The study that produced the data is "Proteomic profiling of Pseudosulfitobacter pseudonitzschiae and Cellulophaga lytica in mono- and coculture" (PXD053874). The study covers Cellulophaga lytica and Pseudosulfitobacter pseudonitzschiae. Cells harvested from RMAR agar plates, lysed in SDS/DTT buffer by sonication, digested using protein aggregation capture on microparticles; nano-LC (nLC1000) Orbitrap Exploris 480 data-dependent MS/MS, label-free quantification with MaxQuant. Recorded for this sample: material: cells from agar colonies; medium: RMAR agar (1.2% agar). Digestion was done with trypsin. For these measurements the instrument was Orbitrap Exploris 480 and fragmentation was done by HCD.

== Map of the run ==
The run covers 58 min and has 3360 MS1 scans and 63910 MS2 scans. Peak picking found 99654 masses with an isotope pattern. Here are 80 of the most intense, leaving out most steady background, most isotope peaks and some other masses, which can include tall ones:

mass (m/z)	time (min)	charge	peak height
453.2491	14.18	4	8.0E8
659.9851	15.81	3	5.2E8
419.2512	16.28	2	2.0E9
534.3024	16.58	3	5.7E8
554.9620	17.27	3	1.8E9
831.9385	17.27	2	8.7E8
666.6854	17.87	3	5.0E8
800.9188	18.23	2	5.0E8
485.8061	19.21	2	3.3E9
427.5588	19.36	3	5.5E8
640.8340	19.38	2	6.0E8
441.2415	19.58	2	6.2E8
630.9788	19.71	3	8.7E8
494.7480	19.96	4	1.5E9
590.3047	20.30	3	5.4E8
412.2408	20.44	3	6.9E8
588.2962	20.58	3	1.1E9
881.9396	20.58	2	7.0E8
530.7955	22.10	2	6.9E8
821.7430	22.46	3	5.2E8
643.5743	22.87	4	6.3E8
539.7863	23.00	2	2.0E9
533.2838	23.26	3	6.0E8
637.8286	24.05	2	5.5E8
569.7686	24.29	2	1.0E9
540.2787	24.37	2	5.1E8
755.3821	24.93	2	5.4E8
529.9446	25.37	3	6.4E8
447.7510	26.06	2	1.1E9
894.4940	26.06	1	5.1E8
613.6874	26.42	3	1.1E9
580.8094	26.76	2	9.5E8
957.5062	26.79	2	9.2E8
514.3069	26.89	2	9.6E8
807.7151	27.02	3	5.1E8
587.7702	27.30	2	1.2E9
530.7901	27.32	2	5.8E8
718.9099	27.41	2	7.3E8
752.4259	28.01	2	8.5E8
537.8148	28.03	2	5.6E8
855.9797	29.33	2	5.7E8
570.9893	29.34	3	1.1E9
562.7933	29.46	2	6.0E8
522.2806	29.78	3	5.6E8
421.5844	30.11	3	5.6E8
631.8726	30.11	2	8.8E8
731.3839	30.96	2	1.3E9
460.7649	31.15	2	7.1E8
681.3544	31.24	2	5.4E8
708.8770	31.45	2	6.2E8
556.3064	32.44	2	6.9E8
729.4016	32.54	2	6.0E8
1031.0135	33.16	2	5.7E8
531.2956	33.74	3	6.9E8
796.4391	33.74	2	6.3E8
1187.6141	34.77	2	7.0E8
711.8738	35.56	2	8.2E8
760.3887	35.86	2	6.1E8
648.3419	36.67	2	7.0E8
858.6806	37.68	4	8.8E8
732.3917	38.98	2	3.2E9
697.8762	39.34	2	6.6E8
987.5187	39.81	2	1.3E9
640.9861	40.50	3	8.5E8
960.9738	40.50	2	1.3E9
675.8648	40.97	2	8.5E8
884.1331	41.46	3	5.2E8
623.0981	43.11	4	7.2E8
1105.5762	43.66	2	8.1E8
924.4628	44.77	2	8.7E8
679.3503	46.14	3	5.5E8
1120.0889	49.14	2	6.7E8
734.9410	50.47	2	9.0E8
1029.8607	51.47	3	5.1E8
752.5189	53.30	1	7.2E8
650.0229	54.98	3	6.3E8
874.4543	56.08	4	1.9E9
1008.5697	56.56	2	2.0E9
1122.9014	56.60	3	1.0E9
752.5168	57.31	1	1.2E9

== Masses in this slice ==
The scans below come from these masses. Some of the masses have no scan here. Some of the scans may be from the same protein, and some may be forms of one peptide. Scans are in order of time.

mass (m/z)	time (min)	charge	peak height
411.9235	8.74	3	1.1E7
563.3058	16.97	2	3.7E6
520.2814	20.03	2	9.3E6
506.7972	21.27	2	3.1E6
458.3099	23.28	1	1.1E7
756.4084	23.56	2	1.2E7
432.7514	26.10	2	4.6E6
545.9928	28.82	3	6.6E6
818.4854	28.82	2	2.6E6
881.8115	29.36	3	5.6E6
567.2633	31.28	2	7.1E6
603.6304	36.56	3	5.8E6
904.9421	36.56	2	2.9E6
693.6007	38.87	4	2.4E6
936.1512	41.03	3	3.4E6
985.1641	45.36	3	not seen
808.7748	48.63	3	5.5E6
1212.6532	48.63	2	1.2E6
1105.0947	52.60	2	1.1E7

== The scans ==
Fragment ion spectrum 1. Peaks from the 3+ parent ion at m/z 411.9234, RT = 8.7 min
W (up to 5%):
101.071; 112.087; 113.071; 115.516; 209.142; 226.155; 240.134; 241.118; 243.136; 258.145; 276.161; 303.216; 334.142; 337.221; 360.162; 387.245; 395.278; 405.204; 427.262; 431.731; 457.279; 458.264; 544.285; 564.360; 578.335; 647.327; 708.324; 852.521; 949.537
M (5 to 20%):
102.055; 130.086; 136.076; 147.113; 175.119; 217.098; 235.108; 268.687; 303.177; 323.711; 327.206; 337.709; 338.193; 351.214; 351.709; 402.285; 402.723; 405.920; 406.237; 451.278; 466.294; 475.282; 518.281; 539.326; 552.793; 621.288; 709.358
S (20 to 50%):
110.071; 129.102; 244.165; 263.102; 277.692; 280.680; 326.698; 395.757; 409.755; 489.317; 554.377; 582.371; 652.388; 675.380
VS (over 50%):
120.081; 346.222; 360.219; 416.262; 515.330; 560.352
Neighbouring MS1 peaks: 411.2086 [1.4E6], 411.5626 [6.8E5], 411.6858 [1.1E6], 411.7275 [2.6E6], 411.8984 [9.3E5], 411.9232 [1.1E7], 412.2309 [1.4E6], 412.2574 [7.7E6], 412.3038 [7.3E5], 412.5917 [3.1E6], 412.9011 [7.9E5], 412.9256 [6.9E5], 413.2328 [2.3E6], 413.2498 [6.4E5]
Matched peaks:
mz,ion
175.12,y1
303.18,y2
416.26,y3
515.33,y4
652.39,y5
326.70,y5²⁺
475.28,y8²⁺
539.33,y9²⁺
582.37,b5
360.22,b6²⁺
409.76,b7²⁺
466.29,b8²⁺
451.28,b4-H2O
564.36,b5-H2O
351.21,b6-H2O²⁺
351.71,b6-NH3²⁺
554.38,a5
405.92,parent-H2O³⁺
226.16,int. KP
101.07,imm(Q)
110.07,imm(H)
112.09,imm(R-NH3)
Best hit: RKPSLHVIQR
Match confidence: 0.99
Alternative assignments: none
Protein: OmpA/MotB domain protein (Celly_3258, F0RF59)
Probably co-isolated: FDASVKR (2+, m/z 411.73): b2 263.10, y2 303.22, b3 334.14, y3 402.29, y4 489.32, y5 560.35, y6 675.38

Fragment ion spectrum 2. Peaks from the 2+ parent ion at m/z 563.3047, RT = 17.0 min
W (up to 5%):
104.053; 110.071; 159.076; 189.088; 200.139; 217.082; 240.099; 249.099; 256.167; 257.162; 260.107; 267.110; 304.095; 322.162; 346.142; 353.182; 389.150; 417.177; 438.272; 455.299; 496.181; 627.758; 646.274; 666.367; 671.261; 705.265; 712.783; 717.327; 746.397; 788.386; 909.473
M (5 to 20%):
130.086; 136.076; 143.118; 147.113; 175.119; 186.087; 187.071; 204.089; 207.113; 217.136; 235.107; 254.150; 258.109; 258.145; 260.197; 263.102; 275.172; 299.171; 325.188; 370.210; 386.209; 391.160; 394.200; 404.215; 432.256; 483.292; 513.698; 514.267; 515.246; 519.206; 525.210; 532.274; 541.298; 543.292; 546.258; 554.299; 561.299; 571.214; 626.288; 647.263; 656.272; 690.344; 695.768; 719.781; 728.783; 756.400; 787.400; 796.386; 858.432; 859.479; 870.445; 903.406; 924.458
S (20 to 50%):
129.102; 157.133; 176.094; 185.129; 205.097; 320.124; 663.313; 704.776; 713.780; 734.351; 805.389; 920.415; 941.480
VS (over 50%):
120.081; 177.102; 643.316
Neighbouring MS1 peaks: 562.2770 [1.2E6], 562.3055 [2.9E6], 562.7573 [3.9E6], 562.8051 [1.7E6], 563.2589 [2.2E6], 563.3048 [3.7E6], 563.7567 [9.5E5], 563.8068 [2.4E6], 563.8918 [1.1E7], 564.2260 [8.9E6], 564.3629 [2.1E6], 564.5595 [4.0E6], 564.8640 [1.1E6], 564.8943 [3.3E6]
Matched peaks:
mz,ion
175.12,y1
643.32,y5
322.16,y5²⁺
756.40,y6
870.45,y7
941.48,y8
185.13,b2
256.17,b3
370.21,b4
483.29,b5
626.29,y5-NH3
924.46,y8-NH3
353.18,b4-NH3
157.13,a2
455.30,a5
554.30,parent-H2O²⁺
299.17,int. LAN
325.19,int. NLP
Best hit: ALANLPENQR
Match confidence: 0.99
Alternative assignments: none
Protein: RNA polymerase, sigma-24 subunit, ECF subfamily (Celly_2183, F0RF29)
Probably co-isolated: GFDAAMQEQK (2+, m/z 562.76): y1 147.11, b2 205.10, y2 275.17, b3 320.12, b4 391.16, y3 404.22, y4 532.27, y5 663.31, y6 734.35, y7 805.39, y8 920.42

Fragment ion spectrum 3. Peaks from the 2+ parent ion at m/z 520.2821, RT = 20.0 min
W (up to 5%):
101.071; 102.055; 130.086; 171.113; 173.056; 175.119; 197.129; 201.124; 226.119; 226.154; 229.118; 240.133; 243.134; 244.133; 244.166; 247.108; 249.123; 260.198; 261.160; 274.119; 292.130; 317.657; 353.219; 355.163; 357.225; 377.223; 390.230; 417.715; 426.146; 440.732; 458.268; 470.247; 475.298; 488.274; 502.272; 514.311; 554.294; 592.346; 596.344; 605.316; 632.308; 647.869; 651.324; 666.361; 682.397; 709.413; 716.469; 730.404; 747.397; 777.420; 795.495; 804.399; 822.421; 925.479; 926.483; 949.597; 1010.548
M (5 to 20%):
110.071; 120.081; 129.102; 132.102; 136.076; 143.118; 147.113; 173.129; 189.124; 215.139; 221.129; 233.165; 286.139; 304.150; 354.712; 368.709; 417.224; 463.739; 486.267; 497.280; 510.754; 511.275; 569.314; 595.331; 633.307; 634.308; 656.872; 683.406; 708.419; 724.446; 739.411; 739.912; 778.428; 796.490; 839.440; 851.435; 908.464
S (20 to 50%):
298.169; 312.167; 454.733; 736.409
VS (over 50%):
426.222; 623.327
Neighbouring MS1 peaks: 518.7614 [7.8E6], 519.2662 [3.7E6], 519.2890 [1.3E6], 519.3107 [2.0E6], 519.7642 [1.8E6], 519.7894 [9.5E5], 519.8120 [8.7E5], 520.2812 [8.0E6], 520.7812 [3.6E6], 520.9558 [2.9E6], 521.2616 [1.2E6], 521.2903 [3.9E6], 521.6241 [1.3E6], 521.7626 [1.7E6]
Matched peaks:
mz,ion
132.10,y1
189.12,y2
304.15,y3
554.29,y5
839.44,y7
201.12,b2
357.23,b3
486.27,b4
623.33,b5
312.17,b5²⁺
736.41,b6
368.71,b6²⁺
851.44,b7
426.22,b7²⁺
908.46,b8
454.73,b8²⁺
171.11,y2-H2O
286.14,y3-H2O
605.32,b5-H2O
173.13,a2
595.33,a5
708.42,a6
511.28,parent-H2O²⁺
173.06,int. DG
229.12,int. ID
102.06,imm(E)
110.07,imm(H)
Best hit: SLREHIDGI
Match confidence: 0.99
Alternative assignments: none
Protein: RNA polymerase, sigma-24 subunit, ECF subfamily (Celly_2183, F0RF29)

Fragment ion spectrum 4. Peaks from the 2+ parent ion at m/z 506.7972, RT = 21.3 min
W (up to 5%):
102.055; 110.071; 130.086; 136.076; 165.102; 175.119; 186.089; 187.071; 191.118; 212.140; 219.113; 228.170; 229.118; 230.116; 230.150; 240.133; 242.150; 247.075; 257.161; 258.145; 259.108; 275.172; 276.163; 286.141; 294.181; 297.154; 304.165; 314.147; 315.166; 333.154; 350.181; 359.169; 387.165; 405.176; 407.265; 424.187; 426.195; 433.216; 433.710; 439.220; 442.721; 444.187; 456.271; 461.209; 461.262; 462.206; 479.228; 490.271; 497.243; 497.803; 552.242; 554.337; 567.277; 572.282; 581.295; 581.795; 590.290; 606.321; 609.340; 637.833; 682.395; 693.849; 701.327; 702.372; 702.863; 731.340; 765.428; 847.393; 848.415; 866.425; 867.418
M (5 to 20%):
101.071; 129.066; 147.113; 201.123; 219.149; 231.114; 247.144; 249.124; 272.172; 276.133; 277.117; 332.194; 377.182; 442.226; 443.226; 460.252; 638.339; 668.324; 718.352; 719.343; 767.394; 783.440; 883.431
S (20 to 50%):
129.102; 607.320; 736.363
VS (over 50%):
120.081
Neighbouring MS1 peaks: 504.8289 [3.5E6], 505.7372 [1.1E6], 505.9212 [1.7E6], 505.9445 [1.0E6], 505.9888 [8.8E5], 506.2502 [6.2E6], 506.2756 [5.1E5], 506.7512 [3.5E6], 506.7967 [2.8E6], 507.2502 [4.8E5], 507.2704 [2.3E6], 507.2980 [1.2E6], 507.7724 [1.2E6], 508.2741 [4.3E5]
Matched peaks:
mz,ion
147.11,y1
294.18,y2
407.27,y3
554.34,y4
682.40,y5
783.44,y6
456.27,y7²⁺
230.15,b2
606.32,b5
129.10,y1-H2O
130.09,y1-NH3
765.43,y6-H2O
212.14,b2-H2O
442.23,b4-NH3
359.17,int. TQF-H2O
377.18,int. TQF
101.07,imm(Q)
120.08,imm(F)
Best hit: TKTQFIFK
Match confidence: 0.99
Alternative assignments: none
Protein: Hypothetical cytosolic protein (Celly_2653, F0R9X5)
Probably co-isolated: GAFEFQGQK (2+, m/z 506.25): b2 129.07, y2 275.17, b3 276.13, y3 332.19, b4 405.18, y4 460.25, b5 552.24, y5 607.32, y6 736.36, y7 883.43

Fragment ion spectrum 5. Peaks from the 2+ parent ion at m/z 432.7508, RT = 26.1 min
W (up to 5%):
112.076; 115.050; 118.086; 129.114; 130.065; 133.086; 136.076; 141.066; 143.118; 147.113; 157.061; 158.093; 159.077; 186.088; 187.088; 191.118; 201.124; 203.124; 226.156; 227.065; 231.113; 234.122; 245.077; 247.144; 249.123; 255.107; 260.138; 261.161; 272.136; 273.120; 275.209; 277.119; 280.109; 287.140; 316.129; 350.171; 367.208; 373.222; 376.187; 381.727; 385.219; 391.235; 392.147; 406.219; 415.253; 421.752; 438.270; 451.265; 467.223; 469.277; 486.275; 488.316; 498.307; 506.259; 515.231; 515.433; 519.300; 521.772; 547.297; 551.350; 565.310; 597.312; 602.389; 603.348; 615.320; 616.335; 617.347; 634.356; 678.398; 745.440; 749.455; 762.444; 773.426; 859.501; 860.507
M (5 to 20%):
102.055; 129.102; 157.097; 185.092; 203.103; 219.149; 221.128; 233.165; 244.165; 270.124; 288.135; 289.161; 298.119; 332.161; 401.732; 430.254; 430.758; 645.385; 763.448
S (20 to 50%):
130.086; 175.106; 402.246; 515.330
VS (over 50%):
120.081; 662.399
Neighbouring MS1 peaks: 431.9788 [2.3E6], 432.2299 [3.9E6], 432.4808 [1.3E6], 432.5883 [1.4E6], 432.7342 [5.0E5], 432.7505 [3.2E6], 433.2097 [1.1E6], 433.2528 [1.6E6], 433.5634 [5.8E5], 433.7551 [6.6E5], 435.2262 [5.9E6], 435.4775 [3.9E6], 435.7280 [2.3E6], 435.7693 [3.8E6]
Matched peaks:
mz,ion
289.16,y2
402.25,y3
515.33,y4
662.40,y5
763.45,y6
203.10,b2
350.17,b3
158.09,y1-NH3
272.14,y2-NH3
385.22,y3-NH3
498.31,y4-NH3
745.44,y6-H2O
373.22,y6-H2O²⁺
185.09,b2-H2O
332.16,b3-H2O
175.11,a2
221.13,int. TF-CO
231.11,int. TF-H2O
233.17,int. FL-CO
249.12,int. TF
261.16,int. FL
120.08,imm(F)
129.11,imm(R)
Best hit: TTFLLNR
Match confidence: 0.99
Alternative assignments: none
Protein: RNA polymerase, sigma-24 subunit, ECF subfamily (Celly_2183, F0RF29)
Probably co-isolated: FVEDEFVPKKDFPK (4+, m/z 431.98): y1 147.11, y2 244.17, b2 247.14, b3 376.19, y3 391.24, y4 506.26, y5 634.36, y7 859.50

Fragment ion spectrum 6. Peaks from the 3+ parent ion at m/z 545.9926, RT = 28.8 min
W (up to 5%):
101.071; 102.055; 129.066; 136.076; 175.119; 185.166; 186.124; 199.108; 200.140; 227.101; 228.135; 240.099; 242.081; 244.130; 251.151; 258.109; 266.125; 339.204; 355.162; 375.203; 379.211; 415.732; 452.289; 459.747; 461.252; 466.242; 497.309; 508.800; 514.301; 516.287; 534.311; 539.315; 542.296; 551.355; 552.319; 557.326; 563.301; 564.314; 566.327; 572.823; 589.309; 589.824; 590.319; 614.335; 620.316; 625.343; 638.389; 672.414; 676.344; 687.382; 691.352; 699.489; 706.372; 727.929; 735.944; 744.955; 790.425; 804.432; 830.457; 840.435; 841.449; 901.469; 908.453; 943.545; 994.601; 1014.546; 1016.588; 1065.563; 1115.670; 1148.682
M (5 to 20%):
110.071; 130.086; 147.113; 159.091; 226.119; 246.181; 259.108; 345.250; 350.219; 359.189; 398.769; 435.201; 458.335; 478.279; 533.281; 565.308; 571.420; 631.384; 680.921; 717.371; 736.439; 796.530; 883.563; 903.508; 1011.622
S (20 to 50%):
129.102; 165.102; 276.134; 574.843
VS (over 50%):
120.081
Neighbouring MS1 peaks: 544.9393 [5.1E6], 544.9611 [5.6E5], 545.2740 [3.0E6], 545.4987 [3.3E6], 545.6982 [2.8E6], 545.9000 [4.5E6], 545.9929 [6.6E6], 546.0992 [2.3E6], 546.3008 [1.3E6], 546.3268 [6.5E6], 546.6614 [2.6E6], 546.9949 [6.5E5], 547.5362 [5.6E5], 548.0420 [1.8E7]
Matched peaks:
mz,ion
147.11,y1
246.18,y2
345.25,y3
458.34,y4
571.42,y5
796.53,y7
398.77,y7²⁺
883.56,y8
1011.62,y9
1148.68,y10
574.84,y10²⁺
631.38,y11²⁺
680.92,y12²⁺
744.96,y13²⁺
276.13,b2
375.20,b3
625.34,b5
840.44,b7
1065.56,b9
533.28,b9²⁺
589.82,b10²⁺
129.10,y1-H2O
130.09,y1-NH3
994.60,y9-NH3
497.31,y9-H2O²⁺
566.33,y10-NH3²⁺
672.41,y12-NH3²⁺
735.94,y13-H2O²⁺
259.11,b2-NH3
687.38,b12-NH3²⁺
200.14,int. QV-CO
226.12,int. PQ
228.14,int. QV
251.15,int. IH
266.13,int. HQ
339.20,int. PQL
350.22,int. VIH
379.21,int. IHQ
452.29,int. PQLL
466.24,int. IHQS
478.28,int. QVIH
551.36,int. PQLLV
101.07,imm(Q)
110.07,imm(H)
120.08,imm(F)
Best hit: FQVIHQSPQLLVVK
Match confidence: 0.99
Alternative assignments: none
Protein: Hypothetical cytosolic protein (Celly_2653, F0R9X5)

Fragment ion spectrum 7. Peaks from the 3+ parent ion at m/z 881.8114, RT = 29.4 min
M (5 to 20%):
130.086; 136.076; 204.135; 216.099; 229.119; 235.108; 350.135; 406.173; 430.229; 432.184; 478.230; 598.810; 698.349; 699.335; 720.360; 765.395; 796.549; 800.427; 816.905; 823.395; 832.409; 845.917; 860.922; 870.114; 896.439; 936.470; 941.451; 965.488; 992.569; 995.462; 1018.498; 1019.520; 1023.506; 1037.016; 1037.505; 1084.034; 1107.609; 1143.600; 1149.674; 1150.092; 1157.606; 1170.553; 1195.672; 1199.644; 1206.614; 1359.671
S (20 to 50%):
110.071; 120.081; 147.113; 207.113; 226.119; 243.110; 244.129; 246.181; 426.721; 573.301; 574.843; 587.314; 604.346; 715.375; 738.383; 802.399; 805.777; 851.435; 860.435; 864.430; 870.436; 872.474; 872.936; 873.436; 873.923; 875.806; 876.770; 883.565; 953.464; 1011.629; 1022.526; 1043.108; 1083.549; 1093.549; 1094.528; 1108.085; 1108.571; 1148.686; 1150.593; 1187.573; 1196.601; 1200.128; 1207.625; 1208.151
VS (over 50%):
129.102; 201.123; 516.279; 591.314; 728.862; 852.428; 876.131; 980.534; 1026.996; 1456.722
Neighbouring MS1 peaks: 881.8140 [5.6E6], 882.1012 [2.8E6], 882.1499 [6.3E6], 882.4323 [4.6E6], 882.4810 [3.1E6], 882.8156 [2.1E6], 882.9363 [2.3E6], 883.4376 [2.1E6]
Compared with scan 6, this peptide measures about 1007.46 Da heavier. Recurring here: scan 6's y1, y2, y8, y9, y10 and y10²⁺. Shifted by that mass, divided by the ion's charge: scan 6's b9²⁺ to 1037.02 (b18²⁺ here), b10²⁺ to 1093.55 (b19²⁺ here).
Matched peaks:
mz,ion
147.11,y1
246.18,y2
883.57,y8
1011.63,y9
1148.69,y10
574.84,y10²⁺
992.57,y17²⁺
1043.11,y18²⁺
1107.61,y19²⁺
1208.15,y21²⁺
805.78,y21³⁺
229.12,b2
816.91,b14²⁺
1037.02,b18²⁺
1093.55,b19²⁺
1150.09,b20²⁺
1199.64,b21²⁺
129.10,y1-H2O
130.09,y1-NH3
201.12,a2
875.81,parent-H2O³⁺
876.13,parent-NH3³⁺
110.07,imm(H)
120.08,imm(F)
136.08,imm(Y)
1150.59,b20²⁺ 13C
Best hit: EVSNETGYKFQVIHQSPQLLVVK
Match confidence: 0.99
Alternative assignments: none
Protein: Hypothetical cytosolic protein (Celly_2653, F0R9X5)

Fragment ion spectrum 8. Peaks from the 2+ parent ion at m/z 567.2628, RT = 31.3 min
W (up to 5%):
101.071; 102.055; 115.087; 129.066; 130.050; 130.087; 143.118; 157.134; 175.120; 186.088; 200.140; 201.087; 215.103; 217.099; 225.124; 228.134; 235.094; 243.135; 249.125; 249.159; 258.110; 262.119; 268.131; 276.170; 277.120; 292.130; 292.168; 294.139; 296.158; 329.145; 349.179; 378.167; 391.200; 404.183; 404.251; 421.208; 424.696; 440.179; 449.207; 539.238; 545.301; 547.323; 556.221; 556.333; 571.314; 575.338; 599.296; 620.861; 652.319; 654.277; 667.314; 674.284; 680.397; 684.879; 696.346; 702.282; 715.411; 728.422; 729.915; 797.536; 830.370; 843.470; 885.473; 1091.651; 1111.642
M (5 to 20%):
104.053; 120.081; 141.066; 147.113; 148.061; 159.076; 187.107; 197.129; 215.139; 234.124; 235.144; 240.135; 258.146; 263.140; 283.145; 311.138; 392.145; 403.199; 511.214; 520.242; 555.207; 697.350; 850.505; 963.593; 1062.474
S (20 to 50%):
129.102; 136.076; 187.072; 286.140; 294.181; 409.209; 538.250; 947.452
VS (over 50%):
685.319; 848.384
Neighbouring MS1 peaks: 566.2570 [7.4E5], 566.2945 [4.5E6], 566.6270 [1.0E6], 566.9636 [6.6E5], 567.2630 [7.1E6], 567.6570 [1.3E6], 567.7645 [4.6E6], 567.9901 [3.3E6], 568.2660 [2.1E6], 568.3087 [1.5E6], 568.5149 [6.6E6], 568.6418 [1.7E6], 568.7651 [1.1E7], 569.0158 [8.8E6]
Matched peaks:
mz,ion
147.11,y1
294.18,y2
409.21,y3
538.25,y4
685.32,y5
848.38,y6
424.70,y6²⁺
947.45,y7
1062.47,y8
187.07,b2
286.14,b3
449.21,b4
129.10,y1-H2O
130.09,y1-NH3
276.17,y2-H2O
391.20,y3-H2O
520.24,y4-H2O
667.31,y5-H2O
830.37,y6-H2O
268.13,b3-H2O
159.08,a2
258.15,a3
421.21,a4
187.11,int. DV-CO
215.10,int. DV
235.14,int. VY-CO
249.13,int. FE-CO
263.14,int. VY
277.12,int. FE
283.15,int. YF-CO
311.14,int. YF
378.17,int. DVY
392.15,int. FED
440.18,int. YFE
555.21,int. YFED
102.06,imm(E)
120.08,imm(F)
136.08,imm(Y)
Best hit: ADVYFEDFK
Match confidence: 0.99
Alternative assignments: none
Protein: OmpA/MotB domain protein (Celly_3258, F0RF59)
Probably co-isolated: NFANYQLGLIYKEK (3+, m/z 567.64): b2 262.12, y3 404.25, y5 680.40, y7 850.51, y8 963.59, y9 1091.65

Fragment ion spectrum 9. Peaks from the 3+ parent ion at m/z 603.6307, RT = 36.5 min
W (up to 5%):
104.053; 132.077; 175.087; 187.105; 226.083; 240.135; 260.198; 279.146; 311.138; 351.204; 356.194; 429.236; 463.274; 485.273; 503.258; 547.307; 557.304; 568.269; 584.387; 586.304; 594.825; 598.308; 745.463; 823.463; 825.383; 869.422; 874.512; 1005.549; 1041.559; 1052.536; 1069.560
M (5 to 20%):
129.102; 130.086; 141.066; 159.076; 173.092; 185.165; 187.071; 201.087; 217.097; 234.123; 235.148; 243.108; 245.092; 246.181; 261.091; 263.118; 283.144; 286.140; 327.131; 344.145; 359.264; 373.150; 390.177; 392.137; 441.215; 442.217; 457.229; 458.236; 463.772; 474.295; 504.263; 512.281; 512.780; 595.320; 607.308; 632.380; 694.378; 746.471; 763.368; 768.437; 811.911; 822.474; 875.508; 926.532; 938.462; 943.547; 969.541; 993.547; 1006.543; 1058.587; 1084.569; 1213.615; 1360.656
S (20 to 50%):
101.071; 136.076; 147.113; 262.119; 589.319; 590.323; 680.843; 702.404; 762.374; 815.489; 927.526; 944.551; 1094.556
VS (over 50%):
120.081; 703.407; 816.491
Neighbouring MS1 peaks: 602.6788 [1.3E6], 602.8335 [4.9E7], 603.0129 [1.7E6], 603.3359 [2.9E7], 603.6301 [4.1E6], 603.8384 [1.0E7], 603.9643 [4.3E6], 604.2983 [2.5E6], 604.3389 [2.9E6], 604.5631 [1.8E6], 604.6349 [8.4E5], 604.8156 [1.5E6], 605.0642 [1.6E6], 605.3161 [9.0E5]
Against scan 8, this peptide measures about 675.36 Da heavier. Shared peaks include that scan's b2, b3 and y1. Shifted by that mass, divided by the ion's charge: that scan's y2 to 969.54 (y8 here), y3 to 1084.57 (y9 here), y4 to 1213.62 (y10 here), y6²⁺ to 762.37 (y12²⁺ here).
Matched peaks:
mz,ion
147.11,y1
260.20,y2
547.31,y5
694.38,y6
822.47,y7
969.54,y8
485.27,y8²⁺
1084.57,y9
1213.62,y10
607.31,y10²⁺
680.84,y11²⁺
762.37,y12²⁺
811.91,y13²⁺
869.42,y14²⁺
187.07,b2
286.14,b3
129.10,y1-H2O
130.09,y1-NH3
598.31,y10-H2O²⁺
159.08,a2
120.08,imm(F)
136.08,imm(Y)
Best hit: ADVYFEDFKFSEAIK
Match confidence: 0.99
Alternative assignments: none
Protein: OmpA/MotB domain protein (Celly_3258, F0RF59)
Probably co-isolated: AEMELPIAFGK (2+, m/z 603.32): b2 201.09, y3 351.20, y6 632.38, y7 745.46, y9 1005.55

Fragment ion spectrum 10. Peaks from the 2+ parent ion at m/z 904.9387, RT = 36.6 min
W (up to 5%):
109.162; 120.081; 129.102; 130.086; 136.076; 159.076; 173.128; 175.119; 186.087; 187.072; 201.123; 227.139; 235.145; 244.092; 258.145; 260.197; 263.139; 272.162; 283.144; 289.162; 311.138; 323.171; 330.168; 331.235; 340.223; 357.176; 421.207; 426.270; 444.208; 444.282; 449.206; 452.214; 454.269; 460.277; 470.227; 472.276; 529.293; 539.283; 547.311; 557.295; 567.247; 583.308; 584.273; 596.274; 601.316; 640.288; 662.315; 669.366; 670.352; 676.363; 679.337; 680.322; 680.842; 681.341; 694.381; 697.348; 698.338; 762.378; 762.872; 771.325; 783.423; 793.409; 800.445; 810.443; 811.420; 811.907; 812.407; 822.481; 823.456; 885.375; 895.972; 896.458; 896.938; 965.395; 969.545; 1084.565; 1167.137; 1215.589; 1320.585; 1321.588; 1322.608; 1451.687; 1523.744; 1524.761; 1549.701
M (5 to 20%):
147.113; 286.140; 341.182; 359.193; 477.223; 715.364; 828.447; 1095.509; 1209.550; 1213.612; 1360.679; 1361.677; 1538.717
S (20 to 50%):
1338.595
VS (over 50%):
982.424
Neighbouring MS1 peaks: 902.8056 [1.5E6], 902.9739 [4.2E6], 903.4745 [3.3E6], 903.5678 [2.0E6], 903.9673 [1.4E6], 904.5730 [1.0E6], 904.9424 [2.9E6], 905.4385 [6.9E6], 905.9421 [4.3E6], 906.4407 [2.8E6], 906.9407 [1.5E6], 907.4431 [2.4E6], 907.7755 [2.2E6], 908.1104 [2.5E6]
The same neutral mass as scan 9, in a different charge state and at about the same time. Shared peaks include that scan's y6, y7, y8, y9, y10, y11²⁺, y12²⁺ and y13²⁺.
Matched peaks:
mz,ion
147.11,y1
260.20,y2
331.24,y3
460.28,y4
547.31,y5
694.38,y6
822.48,y7
969.55,y8
1084.57,y9
1213.61,y10
1360.68,y11
680.84,y11²⁺
1523.74,y12
762.38,y12²⁺
811.91,y13²⁺
187.07,b2
286.14,b3
449.21,b4
596.27,b5
1549.70,b13
129.10,y1-H2O
130.09,y1-NH3
529.29,y5-H2O
676.36,y6-H2O
159.08,a2
258.15,a3
421.21,a4
120.08,imm(F)
136.08,imm(Y)
681.34,y11²⁺ 13C
812.41,y13²⁺ 13C
1361.68,y11 13C
Best hit: ADVYFEDFKFSEAIK
Match confidence: 0.90
Alternative assignments: none
Protein: OmpA/MotB domain protein (Celly_3258, F0RF59)

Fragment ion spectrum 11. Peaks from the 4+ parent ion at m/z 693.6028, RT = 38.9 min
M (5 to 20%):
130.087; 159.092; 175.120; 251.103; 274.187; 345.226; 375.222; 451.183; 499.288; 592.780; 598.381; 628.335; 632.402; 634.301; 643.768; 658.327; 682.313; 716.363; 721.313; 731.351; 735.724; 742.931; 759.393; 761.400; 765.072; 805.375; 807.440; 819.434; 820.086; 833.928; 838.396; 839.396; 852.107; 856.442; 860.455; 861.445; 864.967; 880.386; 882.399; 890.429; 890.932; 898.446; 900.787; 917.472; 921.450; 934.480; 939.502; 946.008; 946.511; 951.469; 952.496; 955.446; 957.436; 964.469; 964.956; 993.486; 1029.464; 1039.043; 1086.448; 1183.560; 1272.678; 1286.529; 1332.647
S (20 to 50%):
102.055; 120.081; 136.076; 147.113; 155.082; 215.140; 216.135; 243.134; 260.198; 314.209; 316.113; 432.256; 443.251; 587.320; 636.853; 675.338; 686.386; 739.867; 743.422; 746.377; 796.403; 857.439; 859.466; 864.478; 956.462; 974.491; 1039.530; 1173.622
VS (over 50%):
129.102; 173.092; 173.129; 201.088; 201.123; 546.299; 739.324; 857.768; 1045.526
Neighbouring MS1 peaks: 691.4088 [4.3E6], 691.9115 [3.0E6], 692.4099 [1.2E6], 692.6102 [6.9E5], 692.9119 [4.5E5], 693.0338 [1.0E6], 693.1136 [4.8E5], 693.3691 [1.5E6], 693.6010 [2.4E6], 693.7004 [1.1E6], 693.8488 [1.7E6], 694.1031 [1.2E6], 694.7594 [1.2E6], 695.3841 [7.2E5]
Matched peaks: nothing assigned
Best hit: no confident match

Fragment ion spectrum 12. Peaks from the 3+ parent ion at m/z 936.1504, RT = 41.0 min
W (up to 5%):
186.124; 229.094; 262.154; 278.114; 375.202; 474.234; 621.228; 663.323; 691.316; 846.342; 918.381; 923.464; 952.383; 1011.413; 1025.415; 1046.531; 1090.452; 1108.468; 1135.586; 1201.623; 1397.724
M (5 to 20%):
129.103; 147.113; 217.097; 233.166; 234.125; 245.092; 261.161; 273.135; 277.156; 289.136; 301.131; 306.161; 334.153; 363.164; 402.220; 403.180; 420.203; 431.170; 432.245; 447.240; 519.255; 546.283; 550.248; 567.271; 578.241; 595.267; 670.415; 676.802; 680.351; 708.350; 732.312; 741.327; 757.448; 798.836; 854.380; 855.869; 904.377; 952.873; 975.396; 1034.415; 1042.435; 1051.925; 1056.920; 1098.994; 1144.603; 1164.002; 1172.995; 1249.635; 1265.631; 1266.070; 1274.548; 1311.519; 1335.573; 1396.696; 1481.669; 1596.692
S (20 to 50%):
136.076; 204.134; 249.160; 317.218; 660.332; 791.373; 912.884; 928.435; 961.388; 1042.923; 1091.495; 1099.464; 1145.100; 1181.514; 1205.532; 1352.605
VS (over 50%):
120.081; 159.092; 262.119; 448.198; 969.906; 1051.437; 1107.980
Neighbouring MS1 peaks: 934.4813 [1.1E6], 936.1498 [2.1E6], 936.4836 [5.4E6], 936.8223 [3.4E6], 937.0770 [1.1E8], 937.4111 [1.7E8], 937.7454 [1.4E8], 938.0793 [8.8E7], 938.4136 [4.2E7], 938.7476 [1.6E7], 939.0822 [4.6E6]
Matched peaks:
mz,ion
147.11,y1
670.42,y6
757.45,y7
923.46,y16²⁺
1046.53,y18²⁺
1144.60,y20²⁺
1201.62,y21²⁺
1265.63,y23²⁺
277.16,b2
519.26,b5
129.10,y1-H2O
1135.59,y20-H2O²⁺
249.16,a2
120.08,imm(F)
136.08,imm(Y)
159.09,imm(W)
1145.10,y20²⁺ 13C
Best hit: YLGANPVFVDSEKDTWNISPALLEK
Match confidence: 0.90
Alternative assignments: none
Protein: DegT/DnrJ/EryC1/StrS aminotransferase (Celly_2641, F0R9W3)
Probably co-isolated: FNWFLYNNNDEFNYHMNNDLGK (3+, m/z 937.08): y2 204.13, b2 262.12, y3 317.22, y4 432.25, b3 448.20, b4 595.27, y6 660.33, b5 708.35, y7 791.37, y8 928.44, y9 1091.50, y10 1205.53, y11 1352.61

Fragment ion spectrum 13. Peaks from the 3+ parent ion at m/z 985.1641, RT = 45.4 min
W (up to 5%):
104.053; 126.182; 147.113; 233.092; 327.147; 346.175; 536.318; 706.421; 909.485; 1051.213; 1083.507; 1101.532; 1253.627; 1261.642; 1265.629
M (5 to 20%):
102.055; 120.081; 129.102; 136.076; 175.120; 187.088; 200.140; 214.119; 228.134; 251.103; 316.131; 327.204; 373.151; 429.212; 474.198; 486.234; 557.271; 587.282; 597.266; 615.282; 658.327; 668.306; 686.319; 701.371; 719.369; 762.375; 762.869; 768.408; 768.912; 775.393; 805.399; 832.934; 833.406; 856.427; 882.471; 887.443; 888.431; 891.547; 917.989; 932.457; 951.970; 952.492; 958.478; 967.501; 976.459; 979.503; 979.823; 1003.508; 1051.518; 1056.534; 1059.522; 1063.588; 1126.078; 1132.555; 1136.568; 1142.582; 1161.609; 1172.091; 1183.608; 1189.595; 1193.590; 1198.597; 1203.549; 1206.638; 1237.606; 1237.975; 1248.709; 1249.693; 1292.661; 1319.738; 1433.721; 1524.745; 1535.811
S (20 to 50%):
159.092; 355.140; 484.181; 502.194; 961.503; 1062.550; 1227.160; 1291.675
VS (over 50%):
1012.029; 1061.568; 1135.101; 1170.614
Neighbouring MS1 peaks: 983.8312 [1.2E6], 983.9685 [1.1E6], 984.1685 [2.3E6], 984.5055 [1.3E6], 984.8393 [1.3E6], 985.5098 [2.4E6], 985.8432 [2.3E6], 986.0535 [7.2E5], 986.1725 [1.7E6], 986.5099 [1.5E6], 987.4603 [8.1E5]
Matched peaks: nothing assigned
Best hit: not identified

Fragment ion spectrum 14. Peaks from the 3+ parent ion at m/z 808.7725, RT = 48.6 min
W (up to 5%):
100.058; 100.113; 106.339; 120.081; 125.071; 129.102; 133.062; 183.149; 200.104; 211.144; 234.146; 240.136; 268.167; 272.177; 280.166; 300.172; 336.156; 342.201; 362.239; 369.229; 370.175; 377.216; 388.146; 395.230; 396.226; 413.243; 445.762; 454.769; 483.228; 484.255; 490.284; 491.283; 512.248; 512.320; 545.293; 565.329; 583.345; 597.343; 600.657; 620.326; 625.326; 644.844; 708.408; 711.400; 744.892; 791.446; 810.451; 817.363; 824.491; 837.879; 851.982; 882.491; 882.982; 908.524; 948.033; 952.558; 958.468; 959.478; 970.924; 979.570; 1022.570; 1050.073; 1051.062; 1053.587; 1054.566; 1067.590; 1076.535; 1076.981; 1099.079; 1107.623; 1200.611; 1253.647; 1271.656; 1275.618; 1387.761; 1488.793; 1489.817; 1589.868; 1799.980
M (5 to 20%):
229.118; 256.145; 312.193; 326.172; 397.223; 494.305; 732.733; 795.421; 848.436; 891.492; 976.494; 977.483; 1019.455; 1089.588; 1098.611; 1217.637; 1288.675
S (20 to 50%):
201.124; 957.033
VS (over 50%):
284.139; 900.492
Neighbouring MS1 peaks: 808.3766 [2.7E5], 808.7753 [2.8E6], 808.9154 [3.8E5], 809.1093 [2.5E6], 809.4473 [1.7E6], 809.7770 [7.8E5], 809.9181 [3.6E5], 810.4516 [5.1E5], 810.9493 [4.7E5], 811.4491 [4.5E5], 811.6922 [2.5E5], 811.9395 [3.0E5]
Matched peaks:
mz,ion
234.15,y2
362.24,y3
491.28,y4
620.33,y5
848.44,y7
976.49,y8
1089.59,y9
545.29,y9²⁺
1217.64,y10
1288.68,y11
644.84,y11²⁺
1387.76,y12
1488.79,y13
744.89,y13²⁺
795.42,y14²⁺
1799.98,y16
900.49,y16²⁺
957.03,y17²⁺
1050.07,y18²⁺
1098.61,y19²⁺
732.73,y19³⁺
229.12,b2
326.17,b3
512.25,b4
625.33,b5
129.10,y1-H2O
959.48,y8-NH3
1200.61,y10-NH3
1271.66,y11-NH3
891.49,y16-H2O²⁺
948.03,y17-H2O²⁺
201.12,a2
484.26,a4
597.34,a5
183.15,int. LP-CO
200.10,int. AQ
211.14,int. LP
256.15,int. PW-CO
272.18,int. WI-CO
284.14,int. PW
300.17,int. WI
312.19,int. PLT
397.22,int. LPW
413.24,int. PLTT
583.35,int. PLTTVA
708.41,int. PWIPLT
Best hit: DLPWIPLTTVAQLQDIEEKSK
Match confidence: 0.99
Alternative assignments: none
Protein: Hypothetical cytosolic protein (Celly_2653, F0R9X5)

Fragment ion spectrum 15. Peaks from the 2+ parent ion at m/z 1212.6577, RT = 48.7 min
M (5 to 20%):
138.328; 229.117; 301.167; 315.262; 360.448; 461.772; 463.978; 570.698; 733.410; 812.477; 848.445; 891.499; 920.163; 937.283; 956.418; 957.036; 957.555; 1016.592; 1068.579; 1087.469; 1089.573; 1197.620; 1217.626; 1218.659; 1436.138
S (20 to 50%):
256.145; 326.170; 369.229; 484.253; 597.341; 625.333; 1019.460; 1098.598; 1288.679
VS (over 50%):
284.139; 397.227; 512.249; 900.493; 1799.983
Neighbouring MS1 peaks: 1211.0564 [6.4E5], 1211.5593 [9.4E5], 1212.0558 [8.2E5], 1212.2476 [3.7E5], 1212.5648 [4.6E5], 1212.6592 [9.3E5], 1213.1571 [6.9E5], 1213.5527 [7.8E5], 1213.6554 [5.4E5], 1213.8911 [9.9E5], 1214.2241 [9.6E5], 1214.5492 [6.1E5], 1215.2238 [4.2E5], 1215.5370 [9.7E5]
Same neutral mass as scan 14, at another charge and at about the same time. Shared peaks include that scan's y7, y9, y10, y11, y16, y16²⁺, y17²⁺ and y19²⁺.
Matched peaks:
mz,ion
733.41,y6
848.45,y7
1089.57,y9
1217.63,y10
1288.68,y11
1799.98,y16
900.49,y16²⁺
957.04,y17²⁺
1098.60,y19²⁺
229.12,b2
326.17,b3
512.25,b4
625.33,b5
891.50,y16-H2O²⁺
484.25,a4
597.34,a5
256.15,int. PW-CO
284.14,int. PW
Best hit: DLPWIPLTTVAQLQDIEEKSK
Match confidence: 0.90
Alternative assignments: none
Protein: Hypothetical cytosolic protein (Celly_2653, F0R9X5)

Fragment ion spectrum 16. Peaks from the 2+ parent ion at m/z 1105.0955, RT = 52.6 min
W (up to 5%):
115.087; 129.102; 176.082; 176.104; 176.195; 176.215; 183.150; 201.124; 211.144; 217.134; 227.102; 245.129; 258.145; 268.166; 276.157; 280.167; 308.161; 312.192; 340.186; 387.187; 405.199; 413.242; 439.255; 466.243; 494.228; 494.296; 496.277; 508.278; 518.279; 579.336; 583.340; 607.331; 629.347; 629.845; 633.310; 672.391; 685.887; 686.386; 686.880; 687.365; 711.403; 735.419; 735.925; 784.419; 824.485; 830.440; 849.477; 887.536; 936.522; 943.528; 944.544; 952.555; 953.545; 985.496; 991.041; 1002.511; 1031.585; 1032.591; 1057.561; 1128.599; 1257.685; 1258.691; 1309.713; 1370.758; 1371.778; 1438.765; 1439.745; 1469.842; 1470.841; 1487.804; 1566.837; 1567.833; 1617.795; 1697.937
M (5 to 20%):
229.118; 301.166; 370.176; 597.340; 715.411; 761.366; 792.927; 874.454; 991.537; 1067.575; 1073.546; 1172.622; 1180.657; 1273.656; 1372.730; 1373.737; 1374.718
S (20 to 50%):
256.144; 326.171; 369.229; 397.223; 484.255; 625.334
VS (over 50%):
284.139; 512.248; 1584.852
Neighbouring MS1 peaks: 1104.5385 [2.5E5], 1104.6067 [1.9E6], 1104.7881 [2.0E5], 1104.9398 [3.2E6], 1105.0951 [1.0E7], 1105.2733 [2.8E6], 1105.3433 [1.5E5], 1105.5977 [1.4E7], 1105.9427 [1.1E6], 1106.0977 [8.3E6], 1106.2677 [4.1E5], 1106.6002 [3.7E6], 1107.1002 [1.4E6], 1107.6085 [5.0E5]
Against scan 14, this peptide measures about 215.12 Da lighter. Recurring here: that scan's b2, b3, b4 and b5. Shifted by that mass: that scan's y4 to 276.16 (y2 here), y5 to 405.20 (y3 here), y7 to 633.31 (y5 here), y8 to 761.37 (y6 here), y9 to 874.45 (y7 here).
Matched peaks:
mz,ion
276.16,y2
405.20,y3
518.28,y4
633.31,y5
761.37,y6
874.45,y7
1002.51,y8
1073.55,y9
1172.62,y10
1273.66,y11
1374.72,y12
1487.80,y13
1584.85,y14
792.93,y14²⁺
1697.94,y15
849.48,y15²⁺
991.04,y17²⁺
229.12,b2
326.17,b3
512.25,b4
625.33,b5
936.52,b8
129.10,y1-H2O
258.15,y2-H2O
387.19,y3-H2O
985.50,y8-NH3
1566.84,y14-H2O
1567.83,y14-NH3
784.42,y14-NH3²⁺
308.16,b3-H2O
607.33,b5-H2O
201.12,a2
484.26,a4
597.34,a5
183.15,int. LP-CO
211.14,int. LP
256.14,int. PW-CO
284.14,int. PW
312.19,int. PLT
397.22,int. LPW
413.24,int. PLTT
Best hit: DLPWIPLTTVAQLQDIEEK
Match confidence: 0.99
Alternative assignments: none
Protein: Hypothetical cytosolic protein (Celly_2653, F0R9X5)
Probably co-isolated: KAGIVASFIGSPELVILDEPFANLDPTTQIR (3+, m/z 1104.61): y6 715.41, y7 830.44, b9 887.54, y8 943.53, b11 1031.59, y9 1057.56, y10 1128.60, b13 1257.69, y12 1372.73, b15 1469.84

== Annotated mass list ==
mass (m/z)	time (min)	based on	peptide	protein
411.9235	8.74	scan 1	RKPSLHVIQR	OmpA/MotB domain protein (F0RF59)
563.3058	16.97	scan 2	ALANLPENQR	RNA polymerase, sigma-24 subunit, ECF subfamily (F0RF29)
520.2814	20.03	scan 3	SLREHIDGI	RNA polymerase, sigma-24 subunit, ECF subfamily (F0RF29)
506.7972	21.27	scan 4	TKTQFIFK	Hypothetical cytosolic protein (F0R9X5)
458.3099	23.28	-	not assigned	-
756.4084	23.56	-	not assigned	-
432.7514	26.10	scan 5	TTFLLNR	RNA polymerase, sigma-24 subunit, ECF subfamily (F0RF29)
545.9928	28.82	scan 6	FQVIHQSPQLLVVK	Hypothetical cytosolic protein (F0R9X5)
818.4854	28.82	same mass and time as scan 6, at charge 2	FQVIHQSPQLLVVK	Hypothetical cytosolic protein (F0R9X5)
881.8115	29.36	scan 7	EVSNETGYKFQVIHQSPQLLVVK	Hypothetical cytosolic protein (F0R9X5)
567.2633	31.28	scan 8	ADVYFEDFK	OmpA/MotB domain protein (F0RF59)
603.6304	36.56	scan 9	ADVYFEDFKFSEAIK	OmpA/MotB domain protein (F0RF59)
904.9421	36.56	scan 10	ADVYFEDFKFSEAIK	OmpA/MotB domain protein (F0RF59)
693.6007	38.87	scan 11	not assigned	-
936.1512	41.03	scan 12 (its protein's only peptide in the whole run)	YLGANPVFVDSEKDTWNISPALLEK	DegT/DnrJ/EryC1/StrS aminotransferase (F0R9W3) (rests on one peptide)
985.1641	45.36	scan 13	not assigned	-
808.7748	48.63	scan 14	DLPWIPLTTVAQLQDIEEKSK	Hypothetical cytosolic protein (F0R9X5)
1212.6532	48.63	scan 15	DLPWIPLTTVAQLQDIEEKSK	Hypothetical cytosolic protein (F0R9X5)
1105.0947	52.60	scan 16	DLPWIPLTTVAQLQDIEEK	Hypothetical cytosolic protein (F0R9X5)

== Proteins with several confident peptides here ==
- Scans 1, 8, 9 and 10: 3 peptides of OmpA/MotB domain protein (Celly_3258, F0RF59). These scans cover residues 25-39 and 49-58 of its 638 residues.
- Scans 2, 3 and 5: 3 peptides of RNA polymerase, sigma-24 subunit, ECF subfamily (Celly_2183, F0RF29). These scans cover residues 116-132 and 162-170 of its 170 residues.
- Scans 4, 6, 7, 14, 15 and 16: 5 peptides of Hypothetical cytosolic protein (Celly_2653, F0R9X5). These scans cover residues 20-48 and 86-108 of its 130 residues.